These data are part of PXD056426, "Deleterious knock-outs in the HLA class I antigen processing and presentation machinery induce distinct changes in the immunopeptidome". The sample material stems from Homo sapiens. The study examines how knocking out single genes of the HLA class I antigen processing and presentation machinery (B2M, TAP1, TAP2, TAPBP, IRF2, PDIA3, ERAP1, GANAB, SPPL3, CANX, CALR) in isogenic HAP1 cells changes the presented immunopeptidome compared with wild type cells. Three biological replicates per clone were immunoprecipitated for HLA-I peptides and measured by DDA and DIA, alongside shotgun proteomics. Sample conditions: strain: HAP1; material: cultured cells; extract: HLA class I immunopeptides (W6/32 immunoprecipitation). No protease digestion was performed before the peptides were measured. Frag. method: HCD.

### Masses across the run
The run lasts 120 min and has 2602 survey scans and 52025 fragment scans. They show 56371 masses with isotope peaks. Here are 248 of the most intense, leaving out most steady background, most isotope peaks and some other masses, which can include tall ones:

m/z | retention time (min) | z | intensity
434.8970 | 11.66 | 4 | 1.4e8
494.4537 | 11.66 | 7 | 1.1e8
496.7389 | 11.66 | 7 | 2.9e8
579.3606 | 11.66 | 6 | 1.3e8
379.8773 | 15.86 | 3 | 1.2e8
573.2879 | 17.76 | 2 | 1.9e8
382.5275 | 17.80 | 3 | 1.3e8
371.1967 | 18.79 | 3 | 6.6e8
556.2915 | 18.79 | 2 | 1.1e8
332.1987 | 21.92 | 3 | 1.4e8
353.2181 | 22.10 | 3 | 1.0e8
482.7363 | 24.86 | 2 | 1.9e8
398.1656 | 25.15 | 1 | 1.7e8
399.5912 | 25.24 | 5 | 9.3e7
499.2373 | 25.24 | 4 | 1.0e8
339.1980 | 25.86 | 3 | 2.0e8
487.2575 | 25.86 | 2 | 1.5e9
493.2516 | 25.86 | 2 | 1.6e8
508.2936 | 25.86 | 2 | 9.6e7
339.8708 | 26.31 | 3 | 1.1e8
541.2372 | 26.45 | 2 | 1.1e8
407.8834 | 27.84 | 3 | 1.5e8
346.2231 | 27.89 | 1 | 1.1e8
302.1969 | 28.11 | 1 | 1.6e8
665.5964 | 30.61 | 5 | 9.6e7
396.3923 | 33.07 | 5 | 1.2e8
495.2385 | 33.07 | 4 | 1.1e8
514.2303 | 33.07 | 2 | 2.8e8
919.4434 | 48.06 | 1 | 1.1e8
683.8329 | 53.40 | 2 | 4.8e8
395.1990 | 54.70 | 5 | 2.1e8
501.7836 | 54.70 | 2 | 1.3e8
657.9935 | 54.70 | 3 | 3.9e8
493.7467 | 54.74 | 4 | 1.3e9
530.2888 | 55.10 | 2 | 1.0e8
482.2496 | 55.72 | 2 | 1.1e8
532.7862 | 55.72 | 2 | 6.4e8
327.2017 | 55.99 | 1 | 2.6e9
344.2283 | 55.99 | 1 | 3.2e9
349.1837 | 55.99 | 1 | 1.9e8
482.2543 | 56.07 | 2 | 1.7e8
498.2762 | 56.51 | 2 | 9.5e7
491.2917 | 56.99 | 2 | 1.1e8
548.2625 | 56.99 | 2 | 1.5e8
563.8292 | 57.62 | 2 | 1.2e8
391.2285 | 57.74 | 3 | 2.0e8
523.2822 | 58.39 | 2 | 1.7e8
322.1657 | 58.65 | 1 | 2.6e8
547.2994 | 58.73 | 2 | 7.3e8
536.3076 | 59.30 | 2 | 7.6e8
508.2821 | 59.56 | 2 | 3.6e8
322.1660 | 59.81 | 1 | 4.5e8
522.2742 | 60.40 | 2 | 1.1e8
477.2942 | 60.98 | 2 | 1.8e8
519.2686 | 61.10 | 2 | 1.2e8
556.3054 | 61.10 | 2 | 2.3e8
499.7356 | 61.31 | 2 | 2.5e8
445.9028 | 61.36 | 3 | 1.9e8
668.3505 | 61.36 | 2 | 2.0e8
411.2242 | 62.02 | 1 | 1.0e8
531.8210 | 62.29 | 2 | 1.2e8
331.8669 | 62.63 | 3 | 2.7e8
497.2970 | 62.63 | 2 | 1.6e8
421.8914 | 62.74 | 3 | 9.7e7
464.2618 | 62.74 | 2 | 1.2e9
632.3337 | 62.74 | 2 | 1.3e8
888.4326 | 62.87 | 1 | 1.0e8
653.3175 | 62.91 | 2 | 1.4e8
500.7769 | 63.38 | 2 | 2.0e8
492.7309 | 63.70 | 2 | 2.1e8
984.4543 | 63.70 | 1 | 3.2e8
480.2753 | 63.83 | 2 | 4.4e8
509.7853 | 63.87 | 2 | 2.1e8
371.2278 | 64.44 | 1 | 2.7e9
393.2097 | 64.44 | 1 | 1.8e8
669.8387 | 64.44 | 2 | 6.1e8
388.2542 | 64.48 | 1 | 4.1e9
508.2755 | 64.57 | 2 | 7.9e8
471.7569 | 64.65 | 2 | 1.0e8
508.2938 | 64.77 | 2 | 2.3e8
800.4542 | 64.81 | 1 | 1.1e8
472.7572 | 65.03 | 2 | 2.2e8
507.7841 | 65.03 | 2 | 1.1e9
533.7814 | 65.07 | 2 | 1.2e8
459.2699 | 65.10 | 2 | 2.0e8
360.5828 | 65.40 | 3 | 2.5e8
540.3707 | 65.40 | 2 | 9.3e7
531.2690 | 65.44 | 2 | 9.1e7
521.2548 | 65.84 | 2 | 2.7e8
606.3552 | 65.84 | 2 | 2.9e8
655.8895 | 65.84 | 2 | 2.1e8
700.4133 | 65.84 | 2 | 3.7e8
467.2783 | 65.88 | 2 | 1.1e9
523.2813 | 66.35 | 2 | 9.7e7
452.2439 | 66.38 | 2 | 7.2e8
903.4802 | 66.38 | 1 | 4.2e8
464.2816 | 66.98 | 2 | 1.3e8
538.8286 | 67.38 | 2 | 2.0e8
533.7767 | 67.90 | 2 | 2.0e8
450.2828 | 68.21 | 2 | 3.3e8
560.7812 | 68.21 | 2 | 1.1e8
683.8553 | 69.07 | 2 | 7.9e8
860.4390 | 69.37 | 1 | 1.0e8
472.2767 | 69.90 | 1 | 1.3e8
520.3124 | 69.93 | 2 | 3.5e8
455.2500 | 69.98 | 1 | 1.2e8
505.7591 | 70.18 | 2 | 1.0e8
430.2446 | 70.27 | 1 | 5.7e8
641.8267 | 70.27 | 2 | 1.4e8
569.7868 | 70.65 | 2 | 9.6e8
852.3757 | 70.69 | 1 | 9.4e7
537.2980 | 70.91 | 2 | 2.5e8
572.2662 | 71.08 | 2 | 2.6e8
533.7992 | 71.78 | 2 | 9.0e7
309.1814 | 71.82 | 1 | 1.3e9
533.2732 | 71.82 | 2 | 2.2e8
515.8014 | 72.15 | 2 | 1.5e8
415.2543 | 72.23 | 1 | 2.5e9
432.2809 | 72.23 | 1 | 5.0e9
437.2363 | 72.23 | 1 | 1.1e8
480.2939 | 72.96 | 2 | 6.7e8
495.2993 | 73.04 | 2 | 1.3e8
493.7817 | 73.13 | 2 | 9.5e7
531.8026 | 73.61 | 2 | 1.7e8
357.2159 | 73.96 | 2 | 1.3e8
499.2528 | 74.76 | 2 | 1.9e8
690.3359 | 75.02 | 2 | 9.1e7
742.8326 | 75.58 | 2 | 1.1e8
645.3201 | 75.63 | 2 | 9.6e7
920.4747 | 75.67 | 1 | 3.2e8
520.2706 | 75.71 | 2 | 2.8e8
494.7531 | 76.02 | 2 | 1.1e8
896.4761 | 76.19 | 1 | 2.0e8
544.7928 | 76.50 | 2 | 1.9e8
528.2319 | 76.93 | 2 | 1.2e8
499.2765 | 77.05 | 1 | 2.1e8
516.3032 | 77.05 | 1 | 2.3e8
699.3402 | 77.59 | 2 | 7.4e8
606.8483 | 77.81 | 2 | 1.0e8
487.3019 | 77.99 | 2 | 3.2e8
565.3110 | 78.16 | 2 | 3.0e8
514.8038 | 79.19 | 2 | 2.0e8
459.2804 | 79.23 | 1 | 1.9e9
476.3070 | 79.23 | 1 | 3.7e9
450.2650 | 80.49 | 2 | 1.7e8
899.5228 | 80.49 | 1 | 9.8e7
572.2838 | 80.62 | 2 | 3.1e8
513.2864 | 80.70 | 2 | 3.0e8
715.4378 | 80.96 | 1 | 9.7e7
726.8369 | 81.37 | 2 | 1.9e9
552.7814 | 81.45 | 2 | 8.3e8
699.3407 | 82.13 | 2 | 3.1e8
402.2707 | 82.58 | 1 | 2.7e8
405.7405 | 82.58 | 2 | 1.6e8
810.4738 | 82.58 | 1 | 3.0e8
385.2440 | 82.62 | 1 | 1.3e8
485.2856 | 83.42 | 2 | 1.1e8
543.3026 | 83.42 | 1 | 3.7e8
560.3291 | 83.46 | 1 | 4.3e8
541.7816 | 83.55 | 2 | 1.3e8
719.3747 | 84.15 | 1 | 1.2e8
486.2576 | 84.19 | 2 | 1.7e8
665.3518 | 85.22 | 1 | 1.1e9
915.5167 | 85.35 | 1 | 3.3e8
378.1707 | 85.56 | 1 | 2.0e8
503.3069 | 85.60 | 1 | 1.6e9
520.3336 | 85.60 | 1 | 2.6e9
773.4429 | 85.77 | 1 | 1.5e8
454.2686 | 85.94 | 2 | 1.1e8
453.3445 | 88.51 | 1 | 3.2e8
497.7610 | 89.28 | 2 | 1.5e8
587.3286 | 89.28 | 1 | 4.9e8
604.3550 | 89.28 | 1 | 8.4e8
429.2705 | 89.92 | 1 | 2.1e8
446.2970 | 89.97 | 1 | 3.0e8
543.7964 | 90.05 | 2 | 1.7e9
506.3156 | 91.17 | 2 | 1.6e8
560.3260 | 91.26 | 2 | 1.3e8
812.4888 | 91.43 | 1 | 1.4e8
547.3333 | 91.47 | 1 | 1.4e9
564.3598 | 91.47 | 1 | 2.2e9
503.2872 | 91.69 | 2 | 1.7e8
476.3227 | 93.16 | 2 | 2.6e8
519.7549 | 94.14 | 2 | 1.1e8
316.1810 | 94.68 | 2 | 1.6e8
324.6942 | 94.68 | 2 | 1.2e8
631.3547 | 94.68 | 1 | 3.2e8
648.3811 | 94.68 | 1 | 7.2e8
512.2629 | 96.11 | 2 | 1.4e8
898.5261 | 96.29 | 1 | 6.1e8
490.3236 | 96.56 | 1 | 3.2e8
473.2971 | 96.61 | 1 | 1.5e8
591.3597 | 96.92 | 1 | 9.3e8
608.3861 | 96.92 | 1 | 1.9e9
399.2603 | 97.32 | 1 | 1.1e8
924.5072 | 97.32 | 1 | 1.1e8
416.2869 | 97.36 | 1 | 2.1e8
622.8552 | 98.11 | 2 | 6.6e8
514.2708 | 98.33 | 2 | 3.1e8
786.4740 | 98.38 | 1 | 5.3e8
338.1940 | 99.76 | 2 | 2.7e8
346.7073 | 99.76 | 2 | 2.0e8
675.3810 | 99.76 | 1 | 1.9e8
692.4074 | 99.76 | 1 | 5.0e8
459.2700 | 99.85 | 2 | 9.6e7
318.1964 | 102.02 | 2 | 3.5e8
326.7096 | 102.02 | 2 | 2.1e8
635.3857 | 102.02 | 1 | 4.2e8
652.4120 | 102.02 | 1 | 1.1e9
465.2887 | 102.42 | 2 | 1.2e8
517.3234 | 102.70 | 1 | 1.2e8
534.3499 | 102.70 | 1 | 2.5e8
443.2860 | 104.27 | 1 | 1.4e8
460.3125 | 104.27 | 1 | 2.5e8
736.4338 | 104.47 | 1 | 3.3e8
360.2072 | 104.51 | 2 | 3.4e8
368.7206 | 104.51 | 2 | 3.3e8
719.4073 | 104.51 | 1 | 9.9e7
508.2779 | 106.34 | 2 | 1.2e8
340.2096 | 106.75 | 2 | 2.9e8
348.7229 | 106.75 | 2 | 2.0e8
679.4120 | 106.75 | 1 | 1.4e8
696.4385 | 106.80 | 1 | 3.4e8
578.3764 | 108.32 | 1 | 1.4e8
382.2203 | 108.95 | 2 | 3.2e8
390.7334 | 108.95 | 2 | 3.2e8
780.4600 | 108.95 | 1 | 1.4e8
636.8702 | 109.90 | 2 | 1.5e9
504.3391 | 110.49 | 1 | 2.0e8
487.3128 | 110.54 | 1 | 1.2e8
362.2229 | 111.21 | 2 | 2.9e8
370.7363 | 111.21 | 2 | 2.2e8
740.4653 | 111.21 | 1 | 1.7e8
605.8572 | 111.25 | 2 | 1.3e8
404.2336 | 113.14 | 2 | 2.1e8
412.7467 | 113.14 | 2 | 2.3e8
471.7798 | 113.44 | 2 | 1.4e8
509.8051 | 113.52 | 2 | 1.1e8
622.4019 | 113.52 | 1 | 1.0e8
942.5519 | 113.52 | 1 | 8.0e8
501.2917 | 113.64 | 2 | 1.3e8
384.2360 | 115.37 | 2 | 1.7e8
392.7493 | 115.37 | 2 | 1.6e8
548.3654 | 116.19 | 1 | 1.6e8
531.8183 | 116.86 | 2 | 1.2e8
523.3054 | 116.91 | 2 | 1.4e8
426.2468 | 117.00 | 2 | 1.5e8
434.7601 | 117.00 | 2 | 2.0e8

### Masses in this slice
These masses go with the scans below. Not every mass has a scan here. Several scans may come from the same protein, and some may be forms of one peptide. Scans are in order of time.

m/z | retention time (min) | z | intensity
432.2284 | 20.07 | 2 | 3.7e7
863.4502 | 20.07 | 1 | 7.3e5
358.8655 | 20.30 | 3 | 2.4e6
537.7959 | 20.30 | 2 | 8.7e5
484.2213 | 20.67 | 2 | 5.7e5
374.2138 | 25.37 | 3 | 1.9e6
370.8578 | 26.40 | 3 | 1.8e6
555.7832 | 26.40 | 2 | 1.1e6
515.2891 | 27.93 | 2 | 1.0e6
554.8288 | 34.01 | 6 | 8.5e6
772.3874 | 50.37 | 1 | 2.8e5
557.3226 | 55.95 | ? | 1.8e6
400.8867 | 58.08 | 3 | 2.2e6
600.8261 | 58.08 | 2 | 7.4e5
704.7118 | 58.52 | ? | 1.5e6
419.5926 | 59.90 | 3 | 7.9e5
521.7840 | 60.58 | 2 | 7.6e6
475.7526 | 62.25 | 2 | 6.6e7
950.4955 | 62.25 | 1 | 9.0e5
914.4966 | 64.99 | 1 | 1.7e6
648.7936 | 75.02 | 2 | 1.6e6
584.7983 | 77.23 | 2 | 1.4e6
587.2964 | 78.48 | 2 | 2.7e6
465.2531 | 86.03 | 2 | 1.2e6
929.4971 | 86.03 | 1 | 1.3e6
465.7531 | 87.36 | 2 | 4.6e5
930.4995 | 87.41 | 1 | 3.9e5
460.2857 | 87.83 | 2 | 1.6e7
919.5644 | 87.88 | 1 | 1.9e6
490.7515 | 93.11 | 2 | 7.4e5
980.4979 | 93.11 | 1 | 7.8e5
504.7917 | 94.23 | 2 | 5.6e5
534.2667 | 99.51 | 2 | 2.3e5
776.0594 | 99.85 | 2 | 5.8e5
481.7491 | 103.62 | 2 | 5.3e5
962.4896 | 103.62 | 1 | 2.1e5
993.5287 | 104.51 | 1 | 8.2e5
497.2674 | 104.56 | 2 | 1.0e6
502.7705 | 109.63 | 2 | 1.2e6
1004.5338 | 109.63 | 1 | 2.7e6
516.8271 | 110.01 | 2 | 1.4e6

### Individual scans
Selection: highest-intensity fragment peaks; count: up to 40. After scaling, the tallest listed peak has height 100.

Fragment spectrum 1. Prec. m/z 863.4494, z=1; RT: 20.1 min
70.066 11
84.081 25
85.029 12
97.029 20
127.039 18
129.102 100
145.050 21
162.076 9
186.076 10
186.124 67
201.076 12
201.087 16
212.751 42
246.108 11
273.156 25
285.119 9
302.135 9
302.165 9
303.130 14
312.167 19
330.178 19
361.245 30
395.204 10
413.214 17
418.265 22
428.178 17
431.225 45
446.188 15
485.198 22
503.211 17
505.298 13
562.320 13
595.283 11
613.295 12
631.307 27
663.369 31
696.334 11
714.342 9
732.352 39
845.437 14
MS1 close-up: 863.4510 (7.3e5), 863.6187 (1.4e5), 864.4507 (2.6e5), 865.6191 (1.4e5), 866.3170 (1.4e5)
Peaks accounted for: imm K-NH3 84.081; b2 201.087; internal-TGS 246.108; internal-SGK 273.156; b3 302.135; internal-TGSG 303.130; internal-GSGK 330.178; y3 361.245; y4 418.265; b5-H2O 428.178; b5 446.188; b6-H2O 485.198; b6 503.211; y5 505.298; y6 562.320; b7-H2O 613.295; b7 631.307; y7 663.369; b8-H2O 714.342; b8 732.352; p-H2O 845.437
Candidate peptides:
- AETGSGKTL	firm, 99%
Source protein: ATP-dependent RNA helicase DDX24 (DDX24, Q9GZR7) (or a close relative)

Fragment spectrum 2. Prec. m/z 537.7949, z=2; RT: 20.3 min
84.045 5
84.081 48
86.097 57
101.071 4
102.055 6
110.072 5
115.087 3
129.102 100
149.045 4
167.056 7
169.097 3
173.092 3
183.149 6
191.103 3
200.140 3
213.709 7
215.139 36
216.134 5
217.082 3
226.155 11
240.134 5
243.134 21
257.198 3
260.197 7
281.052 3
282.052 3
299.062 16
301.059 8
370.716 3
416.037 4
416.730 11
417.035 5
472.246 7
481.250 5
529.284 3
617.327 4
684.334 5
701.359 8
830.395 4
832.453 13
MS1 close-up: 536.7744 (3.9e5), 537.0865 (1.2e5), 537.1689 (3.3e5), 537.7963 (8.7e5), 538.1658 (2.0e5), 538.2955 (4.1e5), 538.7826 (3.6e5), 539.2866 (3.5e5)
Peaks accounted for: imm E-H2O 84.045; imm K-NH3 84.081; imm L/I 86.097; imm Q 101.071; imm E 102.055; a2 215.139; b2 243.134; y2 260.197; y7 2+ 416.730; b8 2+ 472.246; y8 2+ 481.250; p-NH3 2+ 529.284; y5 617.327; y7 832.453
Candidate peptides:
- LESKDNQKL	firm, 99%
Source protein: Sin3 histone deacetylase corepressor complex component SDS3 (SUDS3, Q9H7L9)

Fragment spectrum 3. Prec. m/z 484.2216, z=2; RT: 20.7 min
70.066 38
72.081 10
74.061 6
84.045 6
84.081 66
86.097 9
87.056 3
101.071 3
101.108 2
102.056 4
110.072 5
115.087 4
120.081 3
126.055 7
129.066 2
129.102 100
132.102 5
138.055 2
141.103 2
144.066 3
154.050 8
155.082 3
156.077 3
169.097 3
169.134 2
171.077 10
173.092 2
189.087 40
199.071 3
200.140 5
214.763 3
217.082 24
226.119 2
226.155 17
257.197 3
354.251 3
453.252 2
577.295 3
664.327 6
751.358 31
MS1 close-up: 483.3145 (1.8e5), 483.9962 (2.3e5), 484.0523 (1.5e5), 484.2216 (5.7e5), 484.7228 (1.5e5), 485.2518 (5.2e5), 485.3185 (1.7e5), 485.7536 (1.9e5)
Peaks accounted for: imm E-H2O 84.045; imm L/I 86.097; imm E 102.056; y1 132.102; a2 189.087; b2-H2O 199.071; b2 217.082; y5 577.295; y6 664.327; y7 751.358
Candidate peptides:
- SESSSRDSL	firm, 99%
Source protein: IQ motif and SEC7 domain-containing protein 1 (IQSEC1, Q6DN90)

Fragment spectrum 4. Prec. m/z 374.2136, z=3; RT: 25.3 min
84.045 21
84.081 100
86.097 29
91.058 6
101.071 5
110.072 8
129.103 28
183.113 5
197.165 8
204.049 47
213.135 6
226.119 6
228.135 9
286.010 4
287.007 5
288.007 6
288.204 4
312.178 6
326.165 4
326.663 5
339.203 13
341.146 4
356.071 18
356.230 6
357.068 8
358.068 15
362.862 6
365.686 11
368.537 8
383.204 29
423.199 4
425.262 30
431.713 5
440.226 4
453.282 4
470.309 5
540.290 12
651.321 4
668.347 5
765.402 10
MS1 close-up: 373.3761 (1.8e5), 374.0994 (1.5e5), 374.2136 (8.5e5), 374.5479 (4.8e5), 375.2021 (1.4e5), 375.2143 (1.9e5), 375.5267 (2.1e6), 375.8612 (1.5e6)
Peaks accounted for: imm Q-NH3 84.045; imm K-NH3 84.081; imm L/I 86.097; imm Q 101.071; imm H 110.072; y3 2+ 213.135; y2 288.204; y5-NH3 2+ 326.165; b3-NH3 339.203; internal-PQD 341.146; b3 356.230; p-NH3 3+ 368.537; y6 2+ 383.204; y3 425.262; y7-NH3 2+ 431.713; y7 2+ 440.226; b4 453.282; y4 540.290; y5-NH3 651.321; y5 668.347; y6 765.402
Candidate peptides:
- KLNPQDHRL	firm, 99%
Source protein: Tetratricopeptide repeat protein 31 (TTC31, Q49AM3)

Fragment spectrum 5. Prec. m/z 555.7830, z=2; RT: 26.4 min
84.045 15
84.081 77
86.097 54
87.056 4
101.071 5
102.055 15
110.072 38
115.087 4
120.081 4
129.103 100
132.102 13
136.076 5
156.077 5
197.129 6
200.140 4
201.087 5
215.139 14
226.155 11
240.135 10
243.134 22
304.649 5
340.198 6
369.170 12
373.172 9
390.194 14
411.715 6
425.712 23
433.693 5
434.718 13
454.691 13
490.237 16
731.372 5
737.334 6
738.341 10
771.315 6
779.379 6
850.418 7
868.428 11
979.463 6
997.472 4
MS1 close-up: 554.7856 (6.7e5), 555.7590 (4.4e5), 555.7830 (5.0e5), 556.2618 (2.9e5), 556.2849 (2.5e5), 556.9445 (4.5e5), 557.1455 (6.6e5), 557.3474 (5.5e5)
Peaks accounted for: imm E-H2O 84.045; imm L/I 86.097; imm N 87.056; imm E 102.055; imm H 110.072; y1 132.102; internal-EA 201.087; a2 215.139; b2 243.134; b6 2+ 390.194; b7 2+ 425.712; y7 2+ 434.718; b8 2+ 490.237; y6 731.372; b6 779.379; b7 850.418; y7 868.428; b8 979.463; y8 997.472
Candidate peptides:
- IEHRNEAEL	firm, 99%
Source protein: Vacuolar protein sorting-associated protein 16 homolog (VPS16, Q9H269)

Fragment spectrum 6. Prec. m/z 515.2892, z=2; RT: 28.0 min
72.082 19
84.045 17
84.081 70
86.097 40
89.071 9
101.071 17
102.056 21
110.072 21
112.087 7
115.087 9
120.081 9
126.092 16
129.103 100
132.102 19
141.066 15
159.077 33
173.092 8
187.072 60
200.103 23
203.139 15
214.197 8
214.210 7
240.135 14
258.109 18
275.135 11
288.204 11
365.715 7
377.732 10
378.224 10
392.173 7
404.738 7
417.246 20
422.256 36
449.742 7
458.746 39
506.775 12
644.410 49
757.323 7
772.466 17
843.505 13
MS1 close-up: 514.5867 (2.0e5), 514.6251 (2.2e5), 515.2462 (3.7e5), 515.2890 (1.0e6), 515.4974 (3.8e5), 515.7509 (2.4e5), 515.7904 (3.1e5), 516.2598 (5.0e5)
Peaks accounted for: imm V 72.082; imm E-H2O 84.045; imm K-NH3 84.081; imm L/I 86.097; imm Q 101.071; imm E 102.056; imm R-NH3 112.087; y1 132.102; a2 159.077; b2 187.072; internal-AQ 200.103; b3 258.109; y2 288.204; y6-H2O 2+ 377.732; y6-NH3 2+ 378.224; y3 417.246; y7 2+ 422.256; b8 2+ 449.742; p-NH3 2+ 506.775; y5 644.410; y6 772.466; y7 843.505
Candidate peptides:
- GEAQKVERL	good, 95%
Source protein: IQ motif and SEC7 domain-containing protein 1 (IQSEC1, Q6DN90) (or a close relative)

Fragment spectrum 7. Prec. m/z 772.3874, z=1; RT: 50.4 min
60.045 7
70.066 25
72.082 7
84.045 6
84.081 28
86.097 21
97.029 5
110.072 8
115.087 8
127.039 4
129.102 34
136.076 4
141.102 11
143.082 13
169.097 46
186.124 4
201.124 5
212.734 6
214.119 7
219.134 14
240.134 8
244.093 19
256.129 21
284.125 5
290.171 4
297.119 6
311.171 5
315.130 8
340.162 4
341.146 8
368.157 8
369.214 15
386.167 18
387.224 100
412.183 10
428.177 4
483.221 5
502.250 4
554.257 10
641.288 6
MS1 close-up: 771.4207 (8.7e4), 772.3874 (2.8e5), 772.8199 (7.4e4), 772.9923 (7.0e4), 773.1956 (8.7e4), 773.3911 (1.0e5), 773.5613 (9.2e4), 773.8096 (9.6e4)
Peaks accounted for: imm S 60.045; imm P 70.066; imm L/I 86.097; a2 115.087; internal-PA-CO 141.102; b2 143.082; internal-PA 169.097; a3 186.124; y2-H2O 201.124; b3 214.119; y2 219.134; internal-AGD 244.093; internal-PAS 256.129; internal-DPA 284.125; y3 290.171; internal-AAGD 315.130; internal-AGDP 341.146; b5-H2O 368.157; y4-H2O 369.214; b5 386.167; y4 387.224; b6 483.221; y5 502.250; b7 554.257; b8 641.288
Candidate peptides:
- AAAGDPASL	firm, 98%
Source protein: TOX high mobility group box family member 3 (TOX3, O15405)

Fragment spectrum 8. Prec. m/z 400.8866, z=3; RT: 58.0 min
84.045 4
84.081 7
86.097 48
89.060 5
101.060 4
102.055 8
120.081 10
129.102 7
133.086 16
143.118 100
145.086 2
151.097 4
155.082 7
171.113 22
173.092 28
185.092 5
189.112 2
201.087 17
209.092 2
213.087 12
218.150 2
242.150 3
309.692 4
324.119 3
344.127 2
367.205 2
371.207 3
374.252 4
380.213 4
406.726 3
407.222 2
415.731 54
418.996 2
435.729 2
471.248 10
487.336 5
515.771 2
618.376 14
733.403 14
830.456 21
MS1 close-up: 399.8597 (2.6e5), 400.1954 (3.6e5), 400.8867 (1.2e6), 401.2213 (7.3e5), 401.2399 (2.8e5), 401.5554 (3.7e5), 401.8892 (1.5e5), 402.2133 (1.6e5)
Peaks accounted for: imm E-H2O 84.045; imm K-NH3 84.081; imm L/I 86.097; imm E 102.055; a2 143.118; b2 171.113; internal-AE-CO 173.092; internal-PD-CO 185.092; internal-AE 201.087; internal-PD 213.087; y2 218.150; b3 242.150; y5 2+ 309.692; internal-PDM 344.127; y6 2+ 367.205; y3 374.252; y7-H2O 2+ 406.726; y7-NH3 2+ 407.222; y7 2+ 415.731; y8-H2O 2+ 471.248; y4 487.336; y9 2+ 515.771; y5 618.376; y6 733.403; y7 830.456
Candidate peptides:
- GLAEPDMLRKA	firm, 99%
Source protein: Origin recognition complex subunit 6 (ORC6, Q9Y5N6)

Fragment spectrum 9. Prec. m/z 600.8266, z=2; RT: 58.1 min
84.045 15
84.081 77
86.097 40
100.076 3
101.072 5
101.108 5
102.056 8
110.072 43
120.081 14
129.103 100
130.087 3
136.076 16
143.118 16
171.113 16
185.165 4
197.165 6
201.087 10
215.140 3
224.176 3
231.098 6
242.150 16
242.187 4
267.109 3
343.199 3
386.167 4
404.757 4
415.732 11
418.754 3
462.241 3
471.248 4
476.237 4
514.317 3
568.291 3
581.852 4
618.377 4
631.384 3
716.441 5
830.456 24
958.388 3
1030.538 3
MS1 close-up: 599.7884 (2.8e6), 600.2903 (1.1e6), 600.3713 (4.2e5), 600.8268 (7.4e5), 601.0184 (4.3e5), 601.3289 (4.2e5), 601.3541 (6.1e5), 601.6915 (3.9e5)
Same neutral mass as scan 8, in a different charge state and at about the same time. Shared peaks include scan 8's b2, b3, y5, y7 and y7 2+.
Peaks accounted for: imm E-H2O 84.045; imm K-NH3 84.081; imm L/I 86.097; imm K 101.108; imm E 102.056; a2 143.118; b2 171.113; b3 242.150; y7 2+ 415.732; y8-H2O 2+ 471.248; y5 618.377; y7 830.456; y9 1030.538
Candidate peptides:
- GLAEPDMLRKA	good, 90%
Source protein: Origin recognition complex subunit 6 (ORC6, Q9Y5N6)

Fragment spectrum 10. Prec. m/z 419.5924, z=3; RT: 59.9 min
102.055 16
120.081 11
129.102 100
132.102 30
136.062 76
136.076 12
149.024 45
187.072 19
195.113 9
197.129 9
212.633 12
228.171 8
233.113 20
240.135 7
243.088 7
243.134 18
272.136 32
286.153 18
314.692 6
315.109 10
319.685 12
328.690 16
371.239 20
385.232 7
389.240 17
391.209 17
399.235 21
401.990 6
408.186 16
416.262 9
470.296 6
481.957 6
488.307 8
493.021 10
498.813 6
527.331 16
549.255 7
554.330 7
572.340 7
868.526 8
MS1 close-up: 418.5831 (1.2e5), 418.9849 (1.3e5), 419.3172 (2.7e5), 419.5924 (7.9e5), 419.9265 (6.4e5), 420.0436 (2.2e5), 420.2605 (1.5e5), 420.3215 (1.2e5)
Peaks accounted for: imm E 102.055; y1 132.102; y2-H2O 243.134; b2 286.153; b5-H2O 2+ 319.685; b5 2+ 328.690; a3 371.239; b6 2+ 385.232; y3 389.240; b3 399.235; y4-H2O 470.296; y4 488.307; b8 2+ 498.813; b4 527.331; b9-H2O 2+ 554.330; b7 868.526
Candidate peptides:
- RELKELVKEL	firm, 99%
Source protein: Pleckstrin homology domain-containing family G member 3 (PLEKHG3, A1L390)

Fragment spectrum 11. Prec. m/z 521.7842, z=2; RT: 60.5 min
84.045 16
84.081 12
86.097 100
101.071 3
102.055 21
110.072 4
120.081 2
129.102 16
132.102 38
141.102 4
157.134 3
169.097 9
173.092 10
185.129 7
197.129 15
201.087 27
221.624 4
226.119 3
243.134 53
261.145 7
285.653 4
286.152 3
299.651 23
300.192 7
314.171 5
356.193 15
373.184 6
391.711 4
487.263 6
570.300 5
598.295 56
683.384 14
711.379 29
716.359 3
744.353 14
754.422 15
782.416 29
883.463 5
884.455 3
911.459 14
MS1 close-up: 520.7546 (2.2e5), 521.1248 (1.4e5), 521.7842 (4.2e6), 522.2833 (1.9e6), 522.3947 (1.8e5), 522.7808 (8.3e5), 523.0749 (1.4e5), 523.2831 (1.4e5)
Peaks accounted for: imm E-H2O 84.045; imm L/I 86.097; imm Q 101.071; imm E 102.055; y1 132.102; internal-LA-CO 157.134; internal-AE-CO 173.092; internal-LA 185.129; internal-AE 201.087; internal-PQ 226.119; y2-H2O 243.134; y2 261.145; b2 286.152; b5 2+ 299.651; y3-H2O 314.171; b6 2+ 356.193; b3 373.184; b7 2+ 391.711; a5 570.300; b5 598.295; a6 683.384; b6 711.379; a7 754.422; b7 782.416; a8 883.463; b8 911.459
Candidate peptides:
- RESPQLAEL	firm, 99%
Source protein: Nuclear pore complex protein Nup205 (NUP205, Q92621)

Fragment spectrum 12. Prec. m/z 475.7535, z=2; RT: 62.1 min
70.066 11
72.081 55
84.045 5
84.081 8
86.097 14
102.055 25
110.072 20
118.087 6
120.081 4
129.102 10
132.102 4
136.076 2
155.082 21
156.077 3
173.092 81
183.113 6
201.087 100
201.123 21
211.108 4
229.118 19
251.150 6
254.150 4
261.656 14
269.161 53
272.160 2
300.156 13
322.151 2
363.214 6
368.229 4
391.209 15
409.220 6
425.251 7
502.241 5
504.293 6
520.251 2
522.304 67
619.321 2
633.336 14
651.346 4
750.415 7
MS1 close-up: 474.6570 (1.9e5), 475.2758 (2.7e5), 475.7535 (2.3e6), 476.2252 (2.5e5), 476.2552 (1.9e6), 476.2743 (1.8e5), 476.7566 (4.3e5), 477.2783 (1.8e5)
Peaks accounted for: imm P 70.066; imm V 72.081; imm E-H2O 84.045; imm L/I 86.097; imm E 102.055; imm H 110.072; y1 132.102; internal-PG 155.082; a2 173.092; b2 201.087; internal-EV-CO 201.123; internal-EV-H2O 211.108; internal-EV 229.118; y2-H2O 251.150; internal-PGV 254.150; y5 2+ 261.656; y2 269.161; a3 272.160; b3 300.156; y3 368.229; internal-PGVH 391.209; y4 425.251; y5 522.304; y6-H2O 633.336; y6 651.346; y7 750.415
Candidate peptides:
- AEVEPGVHL	firm, 99%
Source protein: Putative PIP5K1A and PSMD4-like protein (PIPSL, A2A3N6) (or a close relative)

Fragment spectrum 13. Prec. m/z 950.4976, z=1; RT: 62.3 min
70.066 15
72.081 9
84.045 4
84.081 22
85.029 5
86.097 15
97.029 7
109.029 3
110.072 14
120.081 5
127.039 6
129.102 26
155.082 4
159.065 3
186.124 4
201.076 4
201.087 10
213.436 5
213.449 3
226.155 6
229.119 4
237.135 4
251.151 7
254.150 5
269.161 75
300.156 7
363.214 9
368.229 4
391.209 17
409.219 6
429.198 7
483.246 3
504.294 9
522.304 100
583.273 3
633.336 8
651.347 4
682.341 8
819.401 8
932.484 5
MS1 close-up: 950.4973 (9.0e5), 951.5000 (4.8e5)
Same neutral mass as scan 12, at another charge and at about the same time. The peaks in common include that scan's b2, b3, y2, y3, y5 and y6.
Peaks accounted for: imm P 70.066; imm V 72.081; imm E-H2O 84.045; imm L/I 86.097; imm H 110.072; internal-PG 155.082; b2 201.087; internal-EV 229.119; internal-VH 237.135; y2-H2O 251.151; internal-PGV 254.150; y2 269.161; b3 300.156; y3 368.229; internal-PGVH 391.209; b4 429.198; y5 522.304; b6 583.273; y6-H2O 633.336; y6 651.347; b7 682.341; b8 819.401; p-H2O 932.484
Candidate peptides:
- AEVEPGVHL	firm, 99%
Source protein: Putative PIP5K1A and PSMD4-like protein (PIPSL, A2A3N6) (or a close relative)

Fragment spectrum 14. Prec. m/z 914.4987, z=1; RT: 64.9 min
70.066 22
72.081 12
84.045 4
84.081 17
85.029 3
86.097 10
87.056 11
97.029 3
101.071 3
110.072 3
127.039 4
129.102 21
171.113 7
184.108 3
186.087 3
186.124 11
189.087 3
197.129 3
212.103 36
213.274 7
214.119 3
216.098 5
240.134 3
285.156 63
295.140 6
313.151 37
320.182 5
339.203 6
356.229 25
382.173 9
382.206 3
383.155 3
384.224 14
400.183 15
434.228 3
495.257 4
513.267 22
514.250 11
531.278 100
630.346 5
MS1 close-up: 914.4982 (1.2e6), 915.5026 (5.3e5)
Peaks accounted for: imm P 70.066; imm V 72.081; imm L/I 86.097; imm N 87.056; b2 171.113; internal-PN-CO 184.108; internal-AN 186.087; internal-NV-CO 186.124; internal-TS 189.087; internal-VP 197.129; internal-PN 212.103; internal-NV 214.119; internal-NT 216.098; b3 285.156; internal-PNT-H2O 295.140; internal-PNT 313.151; y3 320.182; a4 356.229; internal-ANVP 382.206; b4 384.224; internal-PNTS 400.183; y4 434.228; y5-H2O 513.267; y5-NH3 514.250; y5 531.278; y6 630.346
Candidate peptides:
- VANVPNTSL	firm, 98%
Source protein: Transcriptional repressor p66-alpha (GATAD2A, Q86YP4)

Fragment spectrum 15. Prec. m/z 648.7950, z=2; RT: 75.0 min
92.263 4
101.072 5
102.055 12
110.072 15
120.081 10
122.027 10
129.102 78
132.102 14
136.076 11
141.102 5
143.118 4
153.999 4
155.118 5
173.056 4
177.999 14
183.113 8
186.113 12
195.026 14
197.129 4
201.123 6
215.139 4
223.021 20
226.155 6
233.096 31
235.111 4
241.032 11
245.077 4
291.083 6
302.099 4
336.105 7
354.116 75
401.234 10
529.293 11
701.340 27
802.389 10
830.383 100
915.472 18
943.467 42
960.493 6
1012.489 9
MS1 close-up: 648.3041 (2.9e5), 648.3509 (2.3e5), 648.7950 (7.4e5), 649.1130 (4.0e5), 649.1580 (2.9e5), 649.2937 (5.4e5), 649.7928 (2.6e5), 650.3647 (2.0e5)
Peaks accounted for: nothing assigned
Candidate peptides: unknown

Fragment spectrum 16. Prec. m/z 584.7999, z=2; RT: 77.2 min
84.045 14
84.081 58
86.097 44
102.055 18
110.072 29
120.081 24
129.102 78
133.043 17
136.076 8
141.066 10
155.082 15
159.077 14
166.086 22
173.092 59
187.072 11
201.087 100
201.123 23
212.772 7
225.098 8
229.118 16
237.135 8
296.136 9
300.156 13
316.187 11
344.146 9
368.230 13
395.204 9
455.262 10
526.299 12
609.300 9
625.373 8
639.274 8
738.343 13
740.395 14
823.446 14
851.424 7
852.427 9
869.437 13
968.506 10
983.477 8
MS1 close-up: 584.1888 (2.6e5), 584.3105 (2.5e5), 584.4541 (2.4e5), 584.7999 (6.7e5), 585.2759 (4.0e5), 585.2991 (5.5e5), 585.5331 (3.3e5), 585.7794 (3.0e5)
Peaks accounted for: imm E-H2O 84.045; imm L/I 86.097; imm E 102.055; imm H 110.072; internal-AS-H2O 141.066; internal-AS 159.077; a2 173.092; b2 201.087; internal-EV-CO 201.123; internal-SH 225.098; internal-EV 229.118; internal-HV 237.135; internal-ASH 296.136; b3 300.156; internal-VED 344.146; y3 368.230; internal-VASH 395.204; y4 455.262; y5 526.299; y6 625.373; y7 740.395; y8-H2O 851.424; y8 869.437; y9 968.506
Candidate peptides:
- AEVEDVASHVL	firm, 99%
Source protein: Protein MMS22-like (MMS22L, Q6ZRQ5)

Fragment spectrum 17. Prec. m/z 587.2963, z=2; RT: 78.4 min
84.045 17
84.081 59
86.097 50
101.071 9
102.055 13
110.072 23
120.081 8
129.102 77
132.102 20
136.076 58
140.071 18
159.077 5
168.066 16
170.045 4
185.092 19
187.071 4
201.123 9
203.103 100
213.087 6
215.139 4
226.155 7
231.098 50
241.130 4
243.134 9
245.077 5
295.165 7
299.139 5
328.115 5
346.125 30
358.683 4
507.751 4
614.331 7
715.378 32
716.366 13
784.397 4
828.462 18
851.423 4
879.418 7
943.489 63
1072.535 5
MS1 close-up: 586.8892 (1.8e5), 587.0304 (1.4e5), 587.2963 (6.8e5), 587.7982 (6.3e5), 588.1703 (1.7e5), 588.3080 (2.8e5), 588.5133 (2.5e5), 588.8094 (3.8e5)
Peaks accounted for: imm E-H2O 84.045; imm L/I 86.097; imm E 102.055; y1 132.102; imm Y 136.076; a2 203.103; b2-H2O 213.087; internal-IT 215.139; b2 231.098; internal-ED 245.077; y2 295.165; b3-H2O 328.115; b3 346.125; b6 2+ 358.683; y4 614.331; y5 715.378; y6 828.462; a7 851.423; b7 879.418; y7 943.489; y8 1072.535
Candidate peptides:
- TEDITRYYL	firm, 99%
Source protein: Band 4.1-like protein 1 (EPB41L1, Q9H4G0) (or a close relative)

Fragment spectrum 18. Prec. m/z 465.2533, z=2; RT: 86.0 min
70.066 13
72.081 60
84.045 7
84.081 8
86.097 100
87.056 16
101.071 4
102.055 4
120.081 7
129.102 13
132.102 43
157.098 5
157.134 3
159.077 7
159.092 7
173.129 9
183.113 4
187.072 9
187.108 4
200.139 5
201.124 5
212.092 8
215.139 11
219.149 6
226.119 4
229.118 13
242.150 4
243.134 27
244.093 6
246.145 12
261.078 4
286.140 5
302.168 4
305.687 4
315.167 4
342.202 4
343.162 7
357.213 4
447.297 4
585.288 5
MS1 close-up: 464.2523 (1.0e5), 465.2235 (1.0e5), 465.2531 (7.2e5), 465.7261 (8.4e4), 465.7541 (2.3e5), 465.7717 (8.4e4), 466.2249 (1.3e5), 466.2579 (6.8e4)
Peaks accounted for: imm V 72.081; imm E-H2O 84.045; imm L/I 86.097; imm N 87.056; imm E 102.055; internal-VG-CO 129.102; y1 132.102; internal-VG 157.098; internal-GE-CO 159.077; internal-GE 187.072; a2 215.139; y2-NH3 229.118; b2 243.134; internal-GEG 244.093; y2 246.145; internal-EVG 286.140; b3 342.202; internal-VGEG 343.162; b6 585.288
Candidate peptides:
- IEVGEGVNL	firm, 98%
Source protein: Paraneoplastic antigen-like protein 8A (PNMA8A, Q86V59)

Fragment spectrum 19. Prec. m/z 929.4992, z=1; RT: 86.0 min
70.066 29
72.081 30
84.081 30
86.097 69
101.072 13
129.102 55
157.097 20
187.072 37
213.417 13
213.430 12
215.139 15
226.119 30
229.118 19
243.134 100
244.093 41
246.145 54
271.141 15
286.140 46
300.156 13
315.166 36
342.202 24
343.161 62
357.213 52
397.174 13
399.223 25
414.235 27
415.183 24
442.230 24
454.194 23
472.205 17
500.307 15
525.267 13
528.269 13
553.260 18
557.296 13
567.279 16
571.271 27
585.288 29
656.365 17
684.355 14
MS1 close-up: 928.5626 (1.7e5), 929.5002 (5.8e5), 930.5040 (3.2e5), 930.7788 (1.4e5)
Same neutral mass as scan 18, at another charge and at about the same time. Shared peaks include that scan's b2, b3, b6 and y2.
Peaks accounted for: imm V 72.081; imm L/I 86.097; a2 215.139; b2 243.134; internal-GEG 244.093; y2 246.145; internal-GVN 271.141; internal-EVG 286.140; b3 342.202; internal-VGEG 343.161; b4 399.223; internal-EVGE 415.183; b5 528.269; a6 557.296; b6-H2O 567.279; y6-NH3 571.271; b6 585.288; a7 656.365; b7 684.355
Candidate peptides:
- IEVGEGVNL	firm, 99%
Source protein: Paraneoplastic antigen-like protein 8A (PNMA8A, Q86V59)

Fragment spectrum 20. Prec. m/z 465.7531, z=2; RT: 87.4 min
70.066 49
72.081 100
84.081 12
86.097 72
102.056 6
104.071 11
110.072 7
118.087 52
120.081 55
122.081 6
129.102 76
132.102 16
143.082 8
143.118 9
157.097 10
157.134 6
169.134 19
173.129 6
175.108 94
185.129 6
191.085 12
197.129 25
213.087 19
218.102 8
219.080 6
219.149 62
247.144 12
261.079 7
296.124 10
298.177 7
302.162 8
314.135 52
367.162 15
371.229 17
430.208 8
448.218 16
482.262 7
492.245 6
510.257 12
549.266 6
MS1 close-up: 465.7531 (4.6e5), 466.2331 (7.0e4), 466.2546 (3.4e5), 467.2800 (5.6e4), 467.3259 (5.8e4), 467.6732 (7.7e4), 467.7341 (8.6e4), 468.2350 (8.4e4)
Peaks accounted for: imm P 70.066; imm V 72.081; y1 118.087; imm F 120.081; y2-H2O 157.097; internal-VP-CO 169.134; y2 175.108; internal-VP 197.129; internal-PD 213.087; a2 219.149; b2 247.144; internal-PDT-H2O 296.124; internal-TPV 298.177; internal-PDT 314.135; y4 371.229; internal-PDTPV 510.257
Candidate peptides:
- FVPDTPVGV	firm, 98%
Source protein: IQ motif and SEC7 domain-containing protein 1 (IQSEC1, Q6DN90)

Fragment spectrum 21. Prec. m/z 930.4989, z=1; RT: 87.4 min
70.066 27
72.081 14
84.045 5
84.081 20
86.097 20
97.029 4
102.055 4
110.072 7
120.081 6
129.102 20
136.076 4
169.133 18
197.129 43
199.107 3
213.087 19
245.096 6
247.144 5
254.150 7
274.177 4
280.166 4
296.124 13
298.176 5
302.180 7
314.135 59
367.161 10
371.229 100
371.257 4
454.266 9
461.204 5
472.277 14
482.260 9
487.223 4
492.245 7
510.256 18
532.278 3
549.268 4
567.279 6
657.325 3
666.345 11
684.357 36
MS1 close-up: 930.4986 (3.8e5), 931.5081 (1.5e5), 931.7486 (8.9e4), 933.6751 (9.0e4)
Peaks accounted for: imm P 70.066; imm V 72.081; imm F 120.081; internal-VP-CO 169.133; internal-VP 197.129; internal-TP 199.107; internal-PD 213.087; b2 247.144; internal-PVG 254.150; y3 274.177; internal-TPV-H2O 280.166; internal-PDT-H2O 296.124; internal-TPV 298.176; internal-PDT 314.135; y4 371.229; y5-H2O 454.266; y5 472.277; internal-PDTPV 510.256; internal-PDTPVG 567.279; b6 657.325; y7-H2O 666.345; y7 684.357
Candidate peptides:
- FVPDTPVGV	firm, 99%
Source protein: IQ motif and SEC7 domain-containing protein 1 (IQSEC1, Q6DN90)

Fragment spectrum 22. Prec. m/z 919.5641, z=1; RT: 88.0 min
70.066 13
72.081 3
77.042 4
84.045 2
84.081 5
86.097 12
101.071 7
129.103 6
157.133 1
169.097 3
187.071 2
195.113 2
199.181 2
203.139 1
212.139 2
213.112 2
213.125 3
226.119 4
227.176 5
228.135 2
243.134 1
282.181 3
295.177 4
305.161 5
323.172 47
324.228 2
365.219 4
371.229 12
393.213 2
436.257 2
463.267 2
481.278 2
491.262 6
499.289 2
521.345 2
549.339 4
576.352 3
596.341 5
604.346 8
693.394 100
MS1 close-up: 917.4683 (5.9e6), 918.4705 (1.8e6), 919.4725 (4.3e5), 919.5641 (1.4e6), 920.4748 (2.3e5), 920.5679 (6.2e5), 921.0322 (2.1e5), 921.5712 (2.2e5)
Peaks accounted for: imm P 70.066; imm Q-NH3 84.045; imm L/I 86.097; imm Q 101.071; internal-PA 169.097; internal-PP 195.113; a2 199.181; y2 203.139; internal-PQ 226.119; b2 227.176; internal-PAL 282.181; internal-PPQ 323.172; b3 324.228; y4 371.229; internal-LPPQ 436.257; internal-PPQPA 491.262; y5 499.289; a5 521.345; b5 549.339; y6 596.341; internal-PPQPAL 604.346; y7 693.394
Candidate peptides:
- LLPPQPALA	firm, 99%
Source protein: Angiotensin-converting enzyme (ACE, P12821)

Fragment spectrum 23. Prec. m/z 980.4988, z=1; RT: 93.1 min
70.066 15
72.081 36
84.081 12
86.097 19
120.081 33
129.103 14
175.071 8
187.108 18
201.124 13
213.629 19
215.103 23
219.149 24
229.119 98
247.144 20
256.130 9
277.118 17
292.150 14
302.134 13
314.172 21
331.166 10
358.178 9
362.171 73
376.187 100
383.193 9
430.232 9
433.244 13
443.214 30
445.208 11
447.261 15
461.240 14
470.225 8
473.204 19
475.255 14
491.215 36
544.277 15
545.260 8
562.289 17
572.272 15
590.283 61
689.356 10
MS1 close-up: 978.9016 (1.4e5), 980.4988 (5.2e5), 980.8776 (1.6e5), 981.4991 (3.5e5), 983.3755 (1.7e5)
Peaks accounted for: imm V 72.081; imm F 120.081; internal-SS 175.071; y2-H2O 187.108; a2 201.124; internal-VD 215.103; internal-FV-CO 219.149; b2 229.119; internal-FV 247.144; internal-EF 277.118; y3 292.150; internal-DVS 302.134; internal-VDV 314.172; internal-FVD 362.171; b3 376.187; a4 447.261; internal-FVDV 461.240; b4 475.255; internal-EFVD 491.215; a5 562.289; b5-H2O 572.272; b5 590.283; b6 689.356
Candidate peptides:
- VEFVDVSSV	firm, 99%
Source protein: RNA-binding protein 39 (RBM39, Q14498)

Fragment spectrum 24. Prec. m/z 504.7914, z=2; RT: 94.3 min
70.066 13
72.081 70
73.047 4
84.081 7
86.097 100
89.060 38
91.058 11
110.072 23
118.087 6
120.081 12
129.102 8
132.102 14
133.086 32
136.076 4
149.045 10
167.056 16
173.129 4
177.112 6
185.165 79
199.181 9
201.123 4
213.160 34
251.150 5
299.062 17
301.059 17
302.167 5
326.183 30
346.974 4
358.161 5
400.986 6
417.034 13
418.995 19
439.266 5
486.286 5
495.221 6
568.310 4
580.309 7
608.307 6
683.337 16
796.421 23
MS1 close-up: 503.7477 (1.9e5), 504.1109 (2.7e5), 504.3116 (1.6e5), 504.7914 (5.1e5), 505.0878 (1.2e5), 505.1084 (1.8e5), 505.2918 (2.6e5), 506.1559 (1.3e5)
Peaks accounted for: imm V 72.081; imm L/I 86.097; imm H 110.072; y1 132.102; a2 185.165; b2 213.160; internal-LH 251.150; y3 326.183; internal-IDE 358.161; y4 439.266; internal-DELH 495.221; y5 568.310; y6 683.337; y7 796.421
Candidate peptides:
- VLIDELHGL	firm, 99%
Source protein: Protein MMS22-like (MMS22L, Q6ZRQ5)

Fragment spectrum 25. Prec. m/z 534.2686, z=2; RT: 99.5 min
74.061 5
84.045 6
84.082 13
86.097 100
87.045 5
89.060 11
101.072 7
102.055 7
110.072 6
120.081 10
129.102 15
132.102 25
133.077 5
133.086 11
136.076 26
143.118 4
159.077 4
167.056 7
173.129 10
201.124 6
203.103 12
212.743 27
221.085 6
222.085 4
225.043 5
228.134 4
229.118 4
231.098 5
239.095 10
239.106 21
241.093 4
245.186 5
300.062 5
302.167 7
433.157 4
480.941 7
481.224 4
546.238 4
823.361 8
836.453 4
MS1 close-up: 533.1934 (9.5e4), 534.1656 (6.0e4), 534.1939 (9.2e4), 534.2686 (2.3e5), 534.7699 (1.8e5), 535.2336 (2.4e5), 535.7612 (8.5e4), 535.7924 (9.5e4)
Peaks accounted for: a1 74.061; imm E-H2O 84.045; imm L/I 86.097; imm E 102.055; y1 132.102; imm Y 136.076; internal-DI-CO 201.124; a2 203.103; internal-IN 228.134; internal-DI 229.118; b2 231.098; y2 245.186; b4 433.157; b5 546.238
Candidate peptides:
- TESDINYLL	firm, 99%
Source protein: Angiotensin-converting enzyme (ACE, P12821)

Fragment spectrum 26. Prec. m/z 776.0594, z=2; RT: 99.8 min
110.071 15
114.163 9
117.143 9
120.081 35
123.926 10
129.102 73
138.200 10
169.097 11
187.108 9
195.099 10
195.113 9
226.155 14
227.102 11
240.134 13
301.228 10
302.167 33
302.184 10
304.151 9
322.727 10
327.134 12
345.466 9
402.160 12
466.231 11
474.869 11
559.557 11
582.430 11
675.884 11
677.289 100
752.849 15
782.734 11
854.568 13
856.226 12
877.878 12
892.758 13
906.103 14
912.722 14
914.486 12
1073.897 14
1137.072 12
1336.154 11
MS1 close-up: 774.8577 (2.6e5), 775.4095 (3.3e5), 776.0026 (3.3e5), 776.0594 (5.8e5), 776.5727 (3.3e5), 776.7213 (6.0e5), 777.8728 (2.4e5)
Peaks accounted for: nothing assigned
Candidate peptides: no reliable match

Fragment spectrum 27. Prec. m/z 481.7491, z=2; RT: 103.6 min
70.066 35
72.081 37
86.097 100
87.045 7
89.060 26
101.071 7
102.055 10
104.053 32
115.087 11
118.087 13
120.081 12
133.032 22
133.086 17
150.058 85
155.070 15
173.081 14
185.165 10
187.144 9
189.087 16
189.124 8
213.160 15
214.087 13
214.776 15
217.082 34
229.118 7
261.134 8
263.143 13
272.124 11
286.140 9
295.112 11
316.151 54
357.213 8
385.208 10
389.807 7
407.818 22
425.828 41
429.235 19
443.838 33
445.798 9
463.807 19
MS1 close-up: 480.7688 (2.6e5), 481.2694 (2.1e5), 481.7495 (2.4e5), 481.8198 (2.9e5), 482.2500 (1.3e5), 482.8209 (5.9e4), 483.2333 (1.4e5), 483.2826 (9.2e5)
Peaks accounted for: imm V 72.081; imm L/I 86.097; imm E 102.055; imm M 104.053; y1 150.058; internal-VL-CO 185.165; a2 189.087; internal-VL 213.160; b2 217.082; internal-EV 229.118; y2 263.143; internal-VGD 272.124; internal-GDL 286.140; b3 316.151; internal-LVGD 385.208; b4 429.235
Candidate peptides:
- SEVLVGDLM	firm, 98%
Source protein: Cyclic AMP-dependent transcription factor ATF-4 (ATF4, P18848)

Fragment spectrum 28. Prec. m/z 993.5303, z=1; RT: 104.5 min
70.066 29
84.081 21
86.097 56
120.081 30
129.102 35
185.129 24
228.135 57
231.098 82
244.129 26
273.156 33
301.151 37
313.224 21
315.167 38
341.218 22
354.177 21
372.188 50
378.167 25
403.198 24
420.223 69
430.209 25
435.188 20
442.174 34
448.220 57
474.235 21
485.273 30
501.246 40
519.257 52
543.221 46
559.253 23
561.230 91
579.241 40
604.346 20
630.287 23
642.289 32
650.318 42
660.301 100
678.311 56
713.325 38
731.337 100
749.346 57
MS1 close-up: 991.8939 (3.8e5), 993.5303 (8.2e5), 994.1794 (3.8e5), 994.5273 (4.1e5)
Peaks accounted for: imm L/I 86.097; imm F 120.081; internal-GVA 228.135; b2 231.098; internal-SGV 244.129; internal-GSGV 301.151; internal-SGVA 315.167; internal-GVAI 341.218; b3 378.167; b4 435.188; b6-H2O 561.230; b6 579.241; a7 650.318; b7-H2O 660.301; b7 678.311; b8-H2O 731.337; b8 749.346
Candidate peptides:
- TEFGSGVAIL	firm, 99%
Source protein: Vacuolar protein sorting-associated protein 16 homolog (VPS16, Q9H269)

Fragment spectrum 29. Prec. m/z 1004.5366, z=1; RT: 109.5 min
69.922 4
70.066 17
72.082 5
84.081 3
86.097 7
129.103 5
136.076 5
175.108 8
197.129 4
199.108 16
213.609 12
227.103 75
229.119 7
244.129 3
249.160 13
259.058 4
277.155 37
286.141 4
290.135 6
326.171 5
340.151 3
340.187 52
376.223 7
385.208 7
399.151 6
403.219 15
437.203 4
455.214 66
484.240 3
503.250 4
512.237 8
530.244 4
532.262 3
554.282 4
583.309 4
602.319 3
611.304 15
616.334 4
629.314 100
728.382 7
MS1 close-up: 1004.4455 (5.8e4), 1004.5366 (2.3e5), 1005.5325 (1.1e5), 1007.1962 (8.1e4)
Peaks accounted for: imm P 70.066; imm V 72.082; imm L/I 86.097; imm Y 136.076; y2 175.108; internal-VP 197.129; internal-PE-CO 199.108; internal-PE 227.103; internal-LD 229.119; a2 249.160; b2 277.155; internal-LDG 286.141; y3 290.135; internal-VPE 326.171; internal-PEL 340.187; b3 376.223; y4-H2O 385.208; y4 403.219; internal-PELD 455.214; internal-PELDG 512.237; y5 532.262; b5 602.319; y6-H2O 611.304; y6 629.314; y7 728.382
Candidate peptides:
- YLVPELDGV	firm, 99%
Source protein: Vacuolar protein sorting-associated protein 16 homolog (VPS16, Q9H269)

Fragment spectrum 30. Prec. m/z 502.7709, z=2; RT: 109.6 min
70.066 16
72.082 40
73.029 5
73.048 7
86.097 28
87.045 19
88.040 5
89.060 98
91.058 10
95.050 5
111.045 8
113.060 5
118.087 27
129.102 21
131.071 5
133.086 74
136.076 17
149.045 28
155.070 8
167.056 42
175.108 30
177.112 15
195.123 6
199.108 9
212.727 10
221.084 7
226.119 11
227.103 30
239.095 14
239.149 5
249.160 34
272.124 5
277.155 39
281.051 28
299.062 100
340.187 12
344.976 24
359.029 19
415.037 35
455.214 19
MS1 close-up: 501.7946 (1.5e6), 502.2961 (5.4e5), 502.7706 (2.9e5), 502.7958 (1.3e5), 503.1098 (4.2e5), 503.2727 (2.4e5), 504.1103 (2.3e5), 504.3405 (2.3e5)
Peaks accounted for: imm P 70.066; imm V 72.082; imm L/I 86.097; imm D 88.040; y1 118.087; imm Y 136.076; y2 175.108; a2 249.160; y3-H2O 272.124; b2 277.155; internal-PEL 340.187; internal-PELD 455.214
Candidate peptides:
- YLVPELDGV	good, 90%
Source protein: Vacuolar protein sorting-associated protein 16 homolog (VPS16, Q9H269)

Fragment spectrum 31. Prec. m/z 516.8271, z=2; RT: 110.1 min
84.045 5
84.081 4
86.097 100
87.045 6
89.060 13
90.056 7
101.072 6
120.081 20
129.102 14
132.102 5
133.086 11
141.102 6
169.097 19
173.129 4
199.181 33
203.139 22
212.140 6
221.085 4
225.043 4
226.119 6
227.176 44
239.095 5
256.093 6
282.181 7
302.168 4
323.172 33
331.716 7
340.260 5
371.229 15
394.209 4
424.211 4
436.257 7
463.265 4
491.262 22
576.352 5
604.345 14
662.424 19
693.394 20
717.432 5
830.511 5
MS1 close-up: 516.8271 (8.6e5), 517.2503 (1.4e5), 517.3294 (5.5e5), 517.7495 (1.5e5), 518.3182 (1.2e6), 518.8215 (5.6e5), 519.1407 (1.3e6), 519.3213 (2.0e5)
Compared with scan 22, the neutral mass is about 113.08 Da heavier. Shared peaks include that scan's b2, y2, y4 and y7. Shifted by that mass: that scan's b5 to 662.424 (b6 here).
Peaks accounted for: imm Q-NH3 84.045; imm L/I 86.097; y1 90.056; imm Q 101.072; internal-PA-CO 141.102; internal-PA 169.097; a2 199.181; y2 203.139; internal-PQ 226.119; b2 227.176; internal-PAL 282.181; internal-PPQ 323.172; b3 340.260; y4 371.229; internal-PQPA 394.209; internal-LPPQ 436.257; internal-PPQPA 491.262; internal-PPQPAL 604.345; b6 662.424; y7 693.394; b8 830.511
Candidate peptides:
- LLLPPQPALA	firm, 99%
Source protein: Angiotensin-converting enzyme (ACE, P12821)

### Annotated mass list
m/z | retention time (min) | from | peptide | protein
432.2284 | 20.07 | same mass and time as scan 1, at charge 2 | AETGSGKTL | DDX24 (or a close relative)
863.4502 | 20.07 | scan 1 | AETGSGKTL | DDX24 (or a close relative)
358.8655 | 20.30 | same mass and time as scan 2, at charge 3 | LESKDNQKL | SUDS3
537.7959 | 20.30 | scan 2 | LESKDNQKL | SUDS3
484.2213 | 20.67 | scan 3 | SESSSRDSL | IQSEC1
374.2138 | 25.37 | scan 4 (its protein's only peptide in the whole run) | KLNPQDHRL | TTC31 (rests on one peptide)
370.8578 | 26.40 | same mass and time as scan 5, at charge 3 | IEHRNEAEL | VPS16
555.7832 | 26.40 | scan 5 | IEHRNEAEL | VPS16
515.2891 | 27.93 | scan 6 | GEAQKVERL | IQSEC1 (or a close relative)
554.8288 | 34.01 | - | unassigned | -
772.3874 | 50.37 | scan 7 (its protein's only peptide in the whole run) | AAAGDPASL | TOX3 (rests on one peptide)
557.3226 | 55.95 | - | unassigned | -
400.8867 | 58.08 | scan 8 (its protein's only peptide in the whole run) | GLAEPDMLRKA | ORC6 (rests on one peptide)
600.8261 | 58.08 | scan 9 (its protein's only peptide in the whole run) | GLAEPDMLRKA | ORC6 (rests on one peptide)
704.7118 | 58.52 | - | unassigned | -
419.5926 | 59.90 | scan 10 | RELKELVKEL | PLEKHG3
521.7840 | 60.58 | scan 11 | RESPQLAEL | NUP205
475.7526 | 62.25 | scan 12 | AEVEPGVHL | PIPSL (or a close relative)
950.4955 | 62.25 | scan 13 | AEVEPGVHL | PIPSL (or a close relative)
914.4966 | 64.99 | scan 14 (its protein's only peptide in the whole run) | VANVPNTSL | GATAD2A (rests on one peptide)
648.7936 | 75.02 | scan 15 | unassigned | -
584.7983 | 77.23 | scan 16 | AEVEDVASHVL | MMS22L
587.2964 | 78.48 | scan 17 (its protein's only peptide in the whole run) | TEDITRYYL | EPB41L1 (or a close relative) (rests on one peptide)
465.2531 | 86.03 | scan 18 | IEVGEGVNL | PNMA8A
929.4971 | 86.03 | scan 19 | IEVGEGVNL | PNMA8A
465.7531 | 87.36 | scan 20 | FVPDTPVGV | IQSEC1
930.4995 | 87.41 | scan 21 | FVPDTPVGV | IQSEC1
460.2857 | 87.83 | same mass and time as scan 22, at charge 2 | LLPPQPALA | ACE
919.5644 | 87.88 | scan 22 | LLPPQPALA | ACE
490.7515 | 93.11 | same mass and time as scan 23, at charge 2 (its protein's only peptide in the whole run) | VEFVDVSSV | RBM39 (rests on one peptide)
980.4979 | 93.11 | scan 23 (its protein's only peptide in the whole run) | VEFVDVSSV | RBM39 (rests on one peptide)
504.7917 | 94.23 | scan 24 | VLIDELHGL | MMS22L
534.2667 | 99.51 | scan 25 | TESDINYLL | ACE
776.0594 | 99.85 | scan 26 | unassigned | -
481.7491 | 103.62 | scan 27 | SEVLVGDLM | ATF4
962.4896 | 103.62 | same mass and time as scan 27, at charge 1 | SEVLVGDLM | ATF4
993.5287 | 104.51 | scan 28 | TEFGSGVAIL | VPS16
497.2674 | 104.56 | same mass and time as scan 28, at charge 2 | TEFGSGVAIL | VPS16
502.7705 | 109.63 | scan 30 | YLVPELDGV | VPS16
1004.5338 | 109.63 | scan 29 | YLVPELDGV | VPS16
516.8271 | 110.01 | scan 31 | LLLPPQPALA | ACE

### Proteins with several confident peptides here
- Scans 3, 6, 20 and 21: 3 peptides of IQ motif and SEC7 domain-containing protein 1 (IQSEC1, Q6DN90). These scans cover residues 487-495, 551-559 and 619-627 of its 963 residues. 1 of the peptides could also come from a close relative.
- Scans 5, 28, 29 and 30: 3 peptides of Vacuolar protein sorting-associated protein 16 homolog (VPS16, Q9H269). These scans cover residues 138-147, 308-316 and 802-810 of its 839 residues.
- Scans 16 and 24: 2 peptides of Protein MMS22-like (MMS22L, Q6ZRQ5). These scans cover residues 169-177 and 542-552 of its 1243 residues.
- Scans 22, 25 and 31: 3 peptides of Angiotensin-converting enzyme (ACE, P12821). These scans cover residues 20-29 and 447-455 of its 1306 residues.